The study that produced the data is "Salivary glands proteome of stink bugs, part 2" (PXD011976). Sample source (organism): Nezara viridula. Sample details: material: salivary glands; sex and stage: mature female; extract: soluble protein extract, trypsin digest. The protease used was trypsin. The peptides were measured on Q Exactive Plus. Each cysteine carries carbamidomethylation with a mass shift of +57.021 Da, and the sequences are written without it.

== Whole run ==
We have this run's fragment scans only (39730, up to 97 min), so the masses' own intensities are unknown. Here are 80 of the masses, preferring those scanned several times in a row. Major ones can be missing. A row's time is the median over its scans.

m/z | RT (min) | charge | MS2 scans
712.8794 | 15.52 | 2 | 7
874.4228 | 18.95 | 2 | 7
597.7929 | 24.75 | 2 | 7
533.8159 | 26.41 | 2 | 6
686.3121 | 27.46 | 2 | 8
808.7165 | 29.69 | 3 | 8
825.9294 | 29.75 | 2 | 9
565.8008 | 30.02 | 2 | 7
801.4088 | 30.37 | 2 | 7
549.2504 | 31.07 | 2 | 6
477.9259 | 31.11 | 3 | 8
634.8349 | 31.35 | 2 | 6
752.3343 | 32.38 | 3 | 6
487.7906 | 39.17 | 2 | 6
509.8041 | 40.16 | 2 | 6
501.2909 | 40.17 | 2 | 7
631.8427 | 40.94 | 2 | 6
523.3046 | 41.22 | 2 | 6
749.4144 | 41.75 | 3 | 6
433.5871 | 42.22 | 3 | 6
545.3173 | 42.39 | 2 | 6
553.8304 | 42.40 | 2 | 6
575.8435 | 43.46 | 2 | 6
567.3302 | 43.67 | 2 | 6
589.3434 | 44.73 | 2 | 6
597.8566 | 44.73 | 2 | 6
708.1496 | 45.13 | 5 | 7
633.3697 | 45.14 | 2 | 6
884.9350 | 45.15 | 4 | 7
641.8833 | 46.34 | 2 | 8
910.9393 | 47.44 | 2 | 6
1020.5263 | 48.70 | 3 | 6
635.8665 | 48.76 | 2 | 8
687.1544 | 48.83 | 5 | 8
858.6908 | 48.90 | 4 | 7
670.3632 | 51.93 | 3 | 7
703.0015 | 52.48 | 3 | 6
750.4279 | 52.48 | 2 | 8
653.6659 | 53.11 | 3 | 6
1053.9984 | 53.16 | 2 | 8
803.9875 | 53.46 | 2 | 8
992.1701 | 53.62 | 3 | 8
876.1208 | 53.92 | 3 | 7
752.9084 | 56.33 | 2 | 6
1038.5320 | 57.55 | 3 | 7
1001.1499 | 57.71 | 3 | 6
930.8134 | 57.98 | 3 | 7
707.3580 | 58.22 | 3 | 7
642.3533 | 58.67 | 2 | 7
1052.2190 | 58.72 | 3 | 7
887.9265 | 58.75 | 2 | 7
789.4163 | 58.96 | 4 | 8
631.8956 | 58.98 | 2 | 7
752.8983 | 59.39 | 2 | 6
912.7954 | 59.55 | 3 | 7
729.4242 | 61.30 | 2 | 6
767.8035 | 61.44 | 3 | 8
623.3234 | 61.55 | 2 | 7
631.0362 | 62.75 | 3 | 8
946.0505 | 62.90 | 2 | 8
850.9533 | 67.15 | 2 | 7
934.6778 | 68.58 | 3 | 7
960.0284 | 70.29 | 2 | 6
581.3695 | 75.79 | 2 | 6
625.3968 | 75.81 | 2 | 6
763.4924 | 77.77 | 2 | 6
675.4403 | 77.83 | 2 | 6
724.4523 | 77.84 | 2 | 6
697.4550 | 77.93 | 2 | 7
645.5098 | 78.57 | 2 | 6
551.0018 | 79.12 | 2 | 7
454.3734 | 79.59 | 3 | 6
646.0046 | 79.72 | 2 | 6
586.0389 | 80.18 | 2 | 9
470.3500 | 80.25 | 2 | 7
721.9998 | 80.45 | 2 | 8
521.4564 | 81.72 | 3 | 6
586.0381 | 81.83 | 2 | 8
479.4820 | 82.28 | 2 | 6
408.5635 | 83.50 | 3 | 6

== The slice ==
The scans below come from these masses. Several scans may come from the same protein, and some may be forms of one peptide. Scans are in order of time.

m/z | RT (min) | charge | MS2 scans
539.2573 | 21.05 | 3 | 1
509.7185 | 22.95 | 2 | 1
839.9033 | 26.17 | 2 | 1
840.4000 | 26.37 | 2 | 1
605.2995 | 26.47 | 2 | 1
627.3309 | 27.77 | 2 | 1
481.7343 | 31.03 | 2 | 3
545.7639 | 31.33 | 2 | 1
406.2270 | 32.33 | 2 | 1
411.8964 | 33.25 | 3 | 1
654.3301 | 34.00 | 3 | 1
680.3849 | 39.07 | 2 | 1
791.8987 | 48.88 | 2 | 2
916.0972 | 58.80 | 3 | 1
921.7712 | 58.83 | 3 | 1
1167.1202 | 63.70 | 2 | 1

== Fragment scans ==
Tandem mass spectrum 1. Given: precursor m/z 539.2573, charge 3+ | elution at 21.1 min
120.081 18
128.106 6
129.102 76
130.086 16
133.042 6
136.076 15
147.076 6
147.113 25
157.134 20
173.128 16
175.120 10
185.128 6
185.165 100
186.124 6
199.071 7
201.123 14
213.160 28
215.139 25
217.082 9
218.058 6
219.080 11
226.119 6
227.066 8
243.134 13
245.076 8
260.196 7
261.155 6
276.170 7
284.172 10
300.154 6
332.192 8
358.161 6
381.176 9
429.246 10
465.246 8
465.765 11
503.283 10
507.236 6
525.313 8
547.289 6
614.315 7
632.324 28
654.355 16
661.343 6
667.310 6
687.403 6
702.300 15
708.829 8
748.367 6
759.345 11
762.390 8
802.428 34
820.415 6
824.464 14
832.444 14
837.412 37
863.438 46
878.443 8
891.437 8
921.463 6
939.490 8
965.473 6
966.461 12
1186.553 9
Proposed peptide: VIGCSCDGIEIQHK, high
Marked peaks: 129.102: y_1-H2O, 130.086: y_1-NH3, 133.042: immonium C(cam), 147.113: y_1, 185.165: a_2, 213.160: b_2, 284.172: y_2, 300.154: int GIE, 525.313: y_4, 654.355: y_5, 702.300: y_12++, 824.464: y_7, 939.490: y_8, 1186.553: y_10

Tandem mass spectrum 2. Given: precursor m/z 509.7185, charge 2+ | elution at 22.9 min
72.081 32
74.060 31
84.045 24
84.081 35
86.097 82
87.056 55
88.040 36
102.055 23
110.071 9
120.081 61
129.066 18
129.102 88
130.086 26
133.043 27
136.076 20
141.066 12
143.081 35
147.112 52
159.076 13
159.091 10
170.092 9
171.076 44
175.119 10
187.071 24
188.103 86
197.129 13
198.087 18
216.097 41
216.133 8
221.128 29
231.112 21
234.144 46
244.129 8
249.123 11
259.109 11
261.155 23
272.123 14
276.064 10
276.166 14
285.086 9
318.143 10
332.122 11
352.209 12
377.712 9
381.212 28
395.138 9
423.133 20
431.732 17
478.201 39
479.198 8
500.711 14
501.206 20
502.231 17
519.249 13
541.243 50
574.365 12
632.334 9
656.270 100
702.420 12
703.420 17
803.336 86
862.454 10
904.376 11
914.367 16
Proposed peptide: NTFDCFSK, high
Marked peaks: 74.060: immonium T, 84.081: immonium K-NH3, 87.056: a_1, 88.040: immonium D, 120.081: immonium F, 129.102: y_1-H2O, 130.086: y_1-NH3, 133.043: immonium C(cam), 147.112: y_1, 188.103: a_2, 198.087: b_2-H2O, 216.097: b_2, 216.133: y_2-H2O, 221.128: int TF-CO, 231.112: int TF-H2O, 234.144: y_2, 249.123: int TF, 276.064: int DC, 381.212: y_3, 395.138: int CFS, 423.133: int FDC, 500.711: p-H2O++, 501.206: p-NH3++, 541.243: y_4, 656.270: y_5, 803.336: y_6

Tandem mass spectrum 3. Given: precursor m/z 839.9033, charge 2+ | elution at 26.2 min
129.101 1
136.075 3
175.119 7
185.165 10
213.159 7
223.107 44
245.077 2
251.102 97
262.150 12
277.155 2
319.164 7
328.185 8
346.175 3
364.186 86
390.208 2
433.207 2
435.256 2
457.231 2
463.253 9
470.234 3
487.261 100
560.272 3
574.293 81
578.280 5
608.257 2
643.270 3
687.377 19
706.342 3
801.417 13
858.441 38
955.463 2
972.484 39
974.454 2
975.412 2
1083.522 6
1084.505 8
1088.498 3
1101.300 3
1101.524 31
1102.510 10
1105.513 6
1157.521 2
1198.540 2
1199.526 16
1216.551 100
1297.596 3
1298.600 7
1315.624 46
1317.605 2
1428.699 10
Proposed peptide: SYLVDENGNLSPQSR, high
Marked peaks: 136.075: immonium Y, 175.119: y_1, 185.165: int LV-CO, 213.159: int LV, 223.107: a_2, 245.077: int DE, 251.102: b_2, 262.150: y_2, 277.155: int YL, 328.185: int LVD, 346.175: b_3-H2O, 364.186: b_3, 390.208: y_3, 435.256: a_4, 457.231: int LVDE, 463.253: b_4, 470.234: y_4-NH3, 487.261: y_4, 560.272: b_5-H2O, 574.293: y_5, 578.280: b_5, 687.377: y_6, 706.342: y_13-NH3++, 801.417: y_7, 858.441: y_8, 955.463: y_9-NH3, 972.484: y_9, 1083.522: y_10-H2O, 1084.505: y_10-NH3, 1101.524: y_10, 1105.513: b_10, 1198.540: y_11-H2O, 1199.526: y_11-NH3, 1216.551: y_11, 1298.600: y_12-NH3, 1315.624: y_12, 1428.699: y_13

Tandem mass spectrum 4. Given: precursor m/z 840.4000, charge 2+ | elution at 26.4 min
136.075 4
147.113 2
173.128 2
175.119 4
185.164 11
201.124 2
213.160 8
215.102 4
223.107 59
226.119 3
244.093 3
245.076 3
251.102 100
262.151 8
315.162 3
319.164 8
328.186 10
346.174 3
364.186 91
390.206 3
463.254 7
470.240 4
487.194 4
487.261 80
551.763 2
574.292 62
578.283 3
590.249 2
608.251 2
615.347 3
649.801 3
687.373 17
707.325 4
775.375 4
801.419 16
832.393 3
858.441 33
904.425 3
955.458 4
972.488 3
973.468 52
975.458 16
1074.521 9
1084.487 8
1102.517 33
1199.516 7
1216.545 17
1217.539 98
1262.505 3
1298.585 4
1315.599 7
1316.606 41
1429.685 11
Relative to scan 3, the neutral mass is about 0.99 Da heavier. The peaks in common include scan 3's y_1, y_2, y_3, y_4, y_5, y_6, y_7 and y_8. Shifted by that mass: that scan's y_9 to 973.468, y_10 to 1102.517, y_11 to 1217.539, y_12 to 1316.606, y_13 to 1429.685.
Proposed peptide: SYLVDEN[+0.9840]GNLSPQSR, high
Marked peaks: 136.075: immonium Y, 173.128: int LS-CO, 175.119: y_1, 185.164: int LV-CO, 201.124: int LS, 213.160: int LV, 215.102: int VD, 223.107: a_2, 226.119: int PQ, 245.076: int DE, 251.102: b_2, 262.151: y_2, 328.186: int LVD, 346.174: b_3-H2O, 364.186: b_3, 390.206: y_3, 463.254: b_4, 470.240: y_4-NH3, 487.261: y_4, 551.763: y_10++, 574.292: y_5, 578.283: b_5, 649.801: y_12-H2O++, 687.373: y_6, 707.325: b_6, 801.419: y_7, 858.441: y_8, 955.458: y_9-H2O, 973.468: y_9, 1102.517: y_10, 1199.516: y_11-H2O, 1217.539: y_11, 1298.585: y_12-H2O, 1316.606: y_12, 1429.685: y_13

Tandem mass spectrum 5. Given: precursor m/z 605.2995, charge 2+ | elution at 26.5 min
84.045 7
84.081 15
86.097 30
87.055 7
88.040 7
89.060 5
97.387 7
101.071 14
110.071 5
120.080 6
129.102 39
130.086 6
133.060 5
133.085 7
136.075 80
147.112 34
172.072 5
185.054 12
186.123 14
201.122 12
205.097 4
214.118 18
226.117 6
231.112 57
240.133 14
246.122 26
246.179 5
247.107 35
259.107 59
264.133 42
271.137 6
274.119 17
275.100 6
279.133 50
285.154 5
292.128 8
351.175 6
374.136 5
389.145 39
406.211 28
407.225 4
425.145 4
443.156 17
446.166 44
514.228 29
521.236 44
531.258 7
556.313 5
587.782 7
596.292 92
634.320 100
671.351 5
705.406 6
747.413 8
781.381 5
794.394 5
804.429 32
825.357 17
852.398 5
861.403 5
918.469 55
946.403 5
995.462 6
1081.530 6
Proposed peptide: QYNGIIDCVK, high
Marked peaks: 84.045: immonium Q-NH3, 84.081: immonium K-NH3, 86.097: immonium L/I, 87.055: immonium N, 88.040: immonium D, 101.071: a_1, 129.102: y_1-H2O, 130.086: y_1-NH3, 136.075: immonium Y, 147.112: y_1, 172.072: int NG, 246.179: y_2, 264.133: a_2, 274.119: b_2-H2O, 275.100: b_2-NH3, 285.154: int NGI, 292.128: b_2, 389.145: b_3-NH3, 406.211: y_3, 446.166: b_4-NH3, 521.236: y_4, 596.292: p-H2O++, 634.320: y_5, 671.351: b_6-H2O, 804.429: y_7, 918.469: y_8, 946.403: b_8-H2O, 1081.530: y_9

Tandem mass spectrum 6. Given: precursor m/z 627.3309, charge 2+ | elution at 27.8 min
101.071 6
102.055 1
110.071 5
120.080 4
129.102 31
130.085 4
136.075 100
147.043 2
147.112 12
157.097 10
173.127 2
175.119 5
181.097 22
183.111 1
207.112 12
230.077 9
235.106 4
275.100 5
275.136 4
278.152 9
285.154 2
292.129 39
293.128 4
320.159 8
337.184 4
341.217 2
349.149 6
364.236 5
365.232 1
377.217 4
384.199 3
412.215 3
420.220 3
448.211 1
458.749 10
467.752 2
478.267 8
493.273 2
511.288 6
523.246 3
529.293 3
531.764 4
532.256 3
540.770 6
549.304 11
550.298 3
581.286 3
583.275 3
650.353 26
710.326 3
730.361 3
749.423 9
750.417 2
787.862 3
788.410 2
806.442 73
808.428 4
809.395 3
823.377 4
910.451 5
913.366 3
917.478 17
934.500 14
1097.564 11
Proposed peptide: GVYQGVTATVMK, high
Marked peaks: 101.071: immonium Q, 129.102: a_2, 130.085: y_1-NH3, 136.075: immonium Y, 147.112: y_1, 157.097: b_2, 278.152: y_2, 285.154: int QGV, 292.129: int YQ, 320.159: b_3, 349.149: int YQG, 377.217: y_3, 458.749: y_9-H2O++, 467.752: y_9++, 478.267: y_4, 540.770: y_10-NH3++, 549.304: y_5, 650.353: y_6, 749.423: y_7, 806.442: y_8, 917.478: y_9-NH3, 934.500: y_9, 1097.564: y_10

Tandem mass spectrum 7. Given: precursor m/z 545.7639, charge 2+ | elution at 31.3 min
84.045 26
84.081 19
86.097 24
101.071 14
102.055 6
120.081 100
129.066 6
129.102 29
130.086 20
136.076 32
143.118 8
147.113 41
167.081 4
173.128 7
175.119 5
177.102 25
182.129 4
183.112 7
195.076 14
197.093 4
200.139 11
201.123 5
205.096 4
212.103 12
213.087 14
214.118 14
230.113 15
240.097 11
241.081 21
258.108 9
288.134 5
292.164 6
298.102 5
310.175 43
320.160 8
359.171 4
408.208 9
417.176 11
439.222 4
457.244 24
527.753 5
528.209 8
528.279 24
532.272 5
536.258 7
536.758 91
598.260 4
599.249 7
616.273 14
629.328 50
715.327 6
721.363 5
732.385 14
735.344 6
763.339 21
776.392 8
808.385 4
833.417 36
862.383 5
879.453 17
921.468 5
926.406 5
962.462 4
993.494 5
Proposed peptide: QEGFTAFYK, high
Marked peaks: 84.045: immonium E-H2O, 84.081: immonium K-NH3, 101.071: a_1, 102.055: immonium E, 120.081: immonium F, 129.102: y_1-H2O, 130.086: y_1-NH3, 136.076: immonium Y, 147.113: y_1, 177.102: int GF-CO, 205.096: int GF, 230.113: a_2, 240.097: b_2-H2O, 241.081: b_2-NH3, 258.108: b_2, 292.164: y_2-H2O, 298.102: b_3-NH3, 310.175: y_2, 320.160: int FTA, 408.208: y_7-H2O++, 457.244: y_3, 528.279: y_4, 536.758: p-H2O++, 616.273: b_6-H2O, 629.328: y_5, 763.339: b_7-H2O, 776.392: y_6, 833.417: y_7, 926.406: b_8-H2O, 962.462: y_8

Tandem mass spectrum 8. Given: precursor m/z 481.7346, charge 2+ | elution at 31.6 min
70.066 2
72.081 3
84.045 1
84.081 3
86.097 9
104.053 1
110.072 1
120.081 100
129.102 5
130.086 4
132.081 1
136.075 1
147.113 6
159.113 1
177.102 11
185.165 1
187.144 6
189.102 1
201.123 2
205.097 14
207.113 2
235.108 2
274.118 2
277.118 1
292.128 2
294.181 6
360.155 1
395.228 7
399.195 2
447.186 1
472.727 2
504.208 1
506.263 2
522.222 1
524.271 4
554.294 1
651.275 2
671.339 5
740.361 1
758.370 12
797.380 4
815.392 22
Proposed peptide: FGSFETFK, high
Marked peaks: 84.045: immonium E-H2O, 84.081: immonium K-NH3, 120.081: immonium F, 129.102: y_1-H2O, 130.086: y_1-NH3, 147.113: y_1, 177.102: a_2, 205.097: b_2, 207.113: int SF-CO, 235.108: int SF, 274.118: b_3-H2O, 277.118: int FE, 292.128: b_3, 294.181: y_2, 395.228: y_3, 399.195: y_7-H2O++, 472.727: p-H2O++, 506.263: y_4-H2O, 524.271: y_4, 651.275: b_6-H2O, 671.339: y_5, 740.361: y_6-H2O, 758.370: y_6, 797.380: y_7-H2O, 815.392: y_7

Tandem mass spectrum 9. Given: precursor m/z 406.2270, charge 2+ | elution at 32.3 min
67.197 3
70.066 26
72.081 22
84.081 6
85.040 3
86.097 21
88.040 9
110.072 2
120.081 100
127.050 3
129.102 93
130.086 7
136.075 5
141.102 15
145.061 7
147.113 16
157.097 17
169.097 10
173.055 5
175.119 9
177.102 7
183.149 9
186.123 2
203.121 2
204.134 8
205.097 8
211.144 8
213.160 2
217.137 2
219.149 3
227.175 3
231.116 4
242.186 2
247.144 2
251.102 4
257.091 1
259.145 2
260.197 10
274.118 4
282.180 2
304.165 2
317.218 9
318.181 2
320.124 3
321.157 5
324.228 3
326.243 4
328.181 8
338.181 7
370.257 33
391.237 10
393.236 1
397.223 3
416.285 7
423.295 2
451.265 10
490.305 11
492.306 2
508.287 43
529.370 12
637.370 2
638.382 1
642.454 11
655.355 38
Proposed peptide: GVFGLYR, fairly high
Marked peaks: 72.081: immonium V, 86.097: immonium L/I, 120.081: immonium F, 129.102: a_2, 136.075: immonium Y, 157.097: b_2, 175.119: y_1, 177.102: int FG-CO, 205.097: int FG, 219.149: int VF-CO, 247.144: int VF, 304.165: b_3, 318.181: int FGL, 321.157: y_2-NH3, 328.181: y_5++, 338.181: y_2, 397.223: p-H2O++, 451.265: y_3, 508.287: y_4, 655.355: y_5

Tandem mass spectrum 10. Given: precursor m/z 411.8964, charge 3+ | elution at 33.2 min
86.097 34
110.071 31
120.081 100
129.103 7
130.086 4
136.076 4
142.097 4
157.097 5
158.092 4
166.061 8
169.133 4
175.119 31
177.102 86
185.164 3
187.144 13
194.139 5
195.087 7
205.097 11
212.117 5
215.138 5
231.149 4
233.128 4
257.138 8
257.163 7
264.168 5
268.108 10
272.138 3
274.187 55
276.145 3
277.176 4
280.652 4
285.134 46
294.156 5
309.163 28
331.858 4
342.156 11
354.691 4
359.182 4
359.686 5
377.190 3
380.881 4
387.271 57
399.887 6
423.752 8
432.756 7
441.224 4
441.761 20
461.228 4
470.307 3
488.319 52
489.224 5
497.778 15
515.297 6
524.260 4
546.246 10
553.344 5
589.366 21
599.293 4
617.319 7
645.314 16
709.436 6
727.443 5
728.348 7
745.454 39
Proposed peptide: GFFHGVTTIVR, high
Marked peaks: 86.097: immonium L/I, 110.071: immonium H, 120.081: immonium F, 129.103: int GV-CO, 157.097: int GV, 158.092: y_1-NH3, 175.119: y_1, 177.102: a_2, 187.144: int TI-CO, 194.139: y_3++, 195.087: int HG, 205.097: b_2, 215.138: int TI, 257.138: int FH-CO, 257.163: y_2-NH3, 274.187: y_2, 285.134: int FH, 294.156: int HGV, 342.156: int FHG, 387.271: y_3, 432.756: y_8-H2O++, 441.224: int FHGV, 441.761: y_8++, 461.228: a_4, 470.307: y_4-H2O, 488.319: y_4, 489.224: b_4, 515.297: y_9++, 546.246: b_5, 589.366: y_5, 617.319: a_6, 645.314: b_6, 727.443: y_7-H2O, 728.348: b_7-H2O, 745.454: y_7

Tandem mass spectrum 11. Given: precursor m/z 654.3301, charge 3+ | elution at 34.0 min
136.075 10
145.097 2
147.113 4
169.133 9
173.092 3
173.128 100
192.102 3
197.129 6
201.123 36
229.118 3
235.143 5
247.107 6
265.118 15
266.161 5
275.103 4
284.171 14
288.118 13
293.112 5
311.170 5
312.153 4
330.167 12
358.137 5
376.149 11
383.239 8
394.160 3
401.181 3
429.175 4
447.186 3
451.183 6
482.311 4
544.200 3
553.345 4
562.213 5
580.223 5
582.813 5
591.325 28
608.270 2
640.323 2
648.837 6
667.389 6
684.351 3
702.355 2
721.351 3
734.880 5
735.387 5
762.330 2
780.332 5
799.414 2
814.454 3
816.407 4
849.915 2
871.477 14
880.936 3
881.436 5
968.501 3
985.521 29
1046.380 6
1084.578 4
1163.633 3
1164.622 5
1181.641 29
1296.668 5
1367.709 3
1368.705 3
Proposed peptide: TVEYTADPVNGFNAVVHK, high
Marked peaks: 136.075: immonium Y, 145.097: int TA-CO, 147.113: y_1, 169.133: int PV-CO, 173.092: int TA, 173.128: a_2, 197.129: int PV, 201.123: b_2, 229.118: int VE, 247.107: int YT-H2O, 265.118: int YT, 266.161: y_2-H2O, 275.103: int EY-H2O, 284.171: y_2, 288.118: int TAD, 293.112: int EY, 311.170: int PVN, 312.153: b_3-H2O, 330.167: b_3, 376.149: int EYT-H2O, 383.239: y_3, 394.160: int EYT, 451.183: int YTAD, 482.311: y_4, 553.345: y_5, 582.813: y_11-NH3++, 591.325: y_11++, 640.323: y_12-NH3++, 648.837: y_12++, 667.389: y_6, 684.351: y_13++, 734.880: y_14++, 735.387: y_14++ M+1, 762.330: b_7-H2O, 780.332: b_7, 814.454: y_7, 816.407: y_15++, 871.477: y_8, 880.936: y_16++, 881.436: y_16++ M+1, 968.501: y_9-NH3, 985.521: y_9, 1084.578: y_10, 1164.622: y_11-NH3, 1181.641: y_11, 1296.668: y_12, 1367.709: y_13, 1368.705: y_13 M+1

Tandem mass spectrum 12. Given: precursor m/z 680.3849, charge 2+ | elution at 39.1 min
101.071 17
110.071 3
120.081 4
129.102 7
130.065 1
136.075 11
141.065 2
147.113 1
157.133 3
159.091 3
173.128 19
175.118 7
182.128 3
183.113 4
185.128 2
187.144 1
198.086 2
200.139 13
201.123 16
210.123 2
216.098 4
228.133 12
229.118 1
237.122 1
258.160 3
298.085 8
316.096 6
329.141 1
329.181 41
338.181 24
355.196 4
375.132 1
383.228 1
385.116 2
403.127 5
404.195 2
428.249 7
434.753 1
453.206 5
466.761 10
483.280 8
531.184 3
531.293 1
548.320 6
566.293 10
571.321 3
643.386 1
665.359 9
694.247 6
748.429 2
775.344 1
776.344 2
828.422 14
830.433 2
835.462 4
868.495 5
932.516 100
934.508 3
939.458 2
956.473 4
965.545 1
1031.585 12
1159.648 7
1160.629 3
Proposed peptide: TVQVPSSLPYLR, high
Marked peaks: 101.071: immonium Q, 136.075: immonium Y, 173.128: a_2, 175.118: y_1, 183.113: b_2-H2O, 200.139: int VQ-CO, 201.123: b_2, 228.133: int VQ, 329.181: b_3, 428.249: b_4, 466.761: y_8++, 531.293: y_4-NH3, 548.320: y_4, 571.321: y_10-H2O++, 748.429: y_6, 835.462: y_7, 932.516: y_8, 1031.585: y_9, 1159.648: y_10

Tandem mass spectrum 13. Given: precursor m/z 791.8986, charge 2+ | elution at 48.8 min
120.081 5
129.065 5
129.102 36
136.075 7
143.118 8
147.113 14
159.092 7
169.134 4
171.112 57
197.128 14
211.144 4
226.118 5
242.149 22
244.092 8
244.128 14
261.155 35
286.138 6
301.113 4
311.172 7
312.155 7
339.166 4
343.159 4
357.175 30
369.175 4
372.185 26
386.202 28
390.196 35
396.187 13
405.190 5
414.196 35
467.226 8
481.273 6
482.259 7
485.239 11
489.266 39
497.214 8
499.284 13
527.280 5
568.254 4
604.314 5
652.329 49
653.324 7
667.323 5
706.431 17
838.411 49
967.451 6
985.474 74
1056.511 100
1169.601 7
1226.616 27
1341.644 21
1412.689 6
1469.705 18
Proposed peptide: no peptide assigned

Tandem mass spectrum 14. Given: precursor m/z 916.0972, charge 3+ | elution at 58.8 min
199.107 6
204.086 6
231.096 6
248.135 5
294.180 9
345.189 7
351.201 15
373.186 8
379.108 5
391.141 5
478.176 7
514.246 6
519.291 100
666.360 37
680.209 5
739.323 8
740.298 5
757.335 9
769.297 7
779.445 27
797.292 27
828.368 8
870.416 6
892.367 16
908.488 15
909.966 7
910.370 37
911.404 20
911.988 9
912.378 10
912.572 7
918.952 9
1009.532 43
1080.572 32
Proposed peptide: FGDSCMVLPTLSDNEATELFPAGFK, fairly high
Marked peaks: 199.107: int PT, 231.096: int TE, 294.180: y_2, 351.201: y_3, 373.186: int FPAG, 379.108: int SCM, 478.176: int SCMV, 514.246: int PTLSD, 519.291: y_5, 666.360: y_6, 680.209: b_6-H2O, 769.297: a_7, 779.445: y_7, 797.292: b_7, 870.416: y_16++, 892.367: b_8-H2O, 908.488: y_8, 910.370: b_8, 918.952: y_17++, 1009.532: y_9, 1080.572: y_10

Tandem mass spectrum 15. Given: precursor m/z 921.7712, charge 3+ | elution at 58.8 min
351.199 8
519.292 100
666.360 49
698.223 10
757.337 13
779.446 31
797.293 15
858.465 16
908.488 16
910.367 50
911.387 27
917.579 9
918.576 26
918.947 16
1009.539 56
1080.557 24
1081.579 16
Proposed peptide: FGDSCMVLP[+15.9949]TLSDNEATELFPAGFK selected as M+1, low; alternatively FGDSCM[+15.9949]VLPTLSDNEATELFPAGFK selected as M+1, low
Marked peaks for the first candidate: 351.199: y_3, 519.292: y_5, 666.360: y_6, 698.223: b_6, 779.446: y_7, 797.293: b_7, 908.488: y_8, 910.367: b_8, 1009.539: y_9, 1080.557: y_10

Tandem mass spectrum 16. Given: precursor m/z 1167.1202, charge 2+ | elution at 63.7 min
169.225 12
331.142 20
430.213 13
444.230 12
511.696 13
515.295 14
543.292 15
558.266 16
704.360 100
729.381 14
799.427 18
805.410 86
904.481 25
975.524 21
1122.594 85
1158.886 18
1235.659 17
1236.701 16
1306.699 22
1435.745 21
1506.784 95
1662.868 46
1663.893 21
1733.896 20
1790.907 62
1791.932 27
Proposed peptide: VLCGLGAGVAEAIFAVTPMETVK, high
Marked peaks: 331.142: int LCG, 430.213: b_4, 543.292: b_5, 704.360: y_6, 805.410: y_7, 904.481: y_8, 975.524: y_9, 1122.594: y_10, 1235.659: y_11, 1306.699: y_12, 1435.745: y_13, 1506.784: y_14, 1662.868: y_16, 1733.896: y_17, 1790.907: y_18

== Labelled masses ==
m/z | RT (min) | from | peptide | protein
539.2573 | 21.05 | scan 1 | VIGCSCDGIEIQHK | 1-Cys peroxiredoxin (A0A9P0H1N6)
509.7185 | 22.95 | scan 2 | NTFDCFSK | Citrate transport protein (A0A9P0H4C8)
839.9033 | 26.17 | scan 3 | SYLVDENGNLSPQSR | Citrate transport protein (A0A9P0H4C8)
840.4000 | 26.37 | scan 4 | SYLVDEN[+0.9840]GNLSPQSR | Citrate transport protein (A0A9P0H4C8)
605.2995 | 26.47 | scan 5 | QYNGIIDCVK | Citrate transport protein (A0A9P0H4C8)
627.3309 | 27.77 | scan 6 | GVYQGVTATVMK | Citrate transport protein (A0A9P0H4C8)
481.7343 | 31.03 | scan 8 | FGSFETFK | Citrate transport protein (A0A9P0H4C8)
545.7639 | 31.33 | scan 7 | QEGFTAFYK | Citrate transport protein (A0A9P0H4C8)
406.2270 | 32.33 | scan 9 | GVFGLYR | Citrate transport protein (A0A9P0H4C8)
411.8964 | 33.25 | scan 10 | GFFHGVTTIVR | Citrate transport protein (A0A9P0H4C8)
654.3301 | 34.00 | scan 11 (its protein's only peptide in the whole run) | TVEYTADPVNGFNAVVHK | Uncharacterized protein (A0A9P0MQJ4) (rests on one peptide)
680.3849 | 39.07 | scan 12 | TVQVPSSLPYLR | 1-Cys peroxiredoxin (A0A9P0H1N6)
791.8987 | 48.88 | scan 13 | unknown | -
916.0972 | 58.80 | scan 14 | FGDSCMVLPTLSDNEATELFPAGFK | 1-Cys peroxiredoxin (A0A9P0H1N6)
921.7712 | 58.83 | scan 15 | FGDSCMVLP[+15.9949]TLSDNEATELFPAGFK selected as M+1 (site uncertain) | 1-Cys peroxiredoxin (A0A9P0H1N6)
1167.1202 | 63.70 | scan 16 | VLCGLGAGVAEAIFAVTPMETVK | Citrate transport protein (A0A9P0H4C8)

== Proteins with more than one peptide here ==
- Scans 1, 12, 14 and 15: 3 peptides of 1-Cys peroxiredoxin (NEZAVI_LOCUS2586, A0A9P0H1N6). These scans cover residues 65-78 and 178-214 of its 219 residues.
- Scans 2, 3, 4, 5, 6, 7, 8, 9, 10 and 16: 9 peptides of Citrate transport protein (NEZAVI_LOCUS4857, A0A9P0H4C8). These scans cover residues 76-85, 92-98, 115-160, 176-186, 192-203, 271-278 and 282-290 of its 322 residues.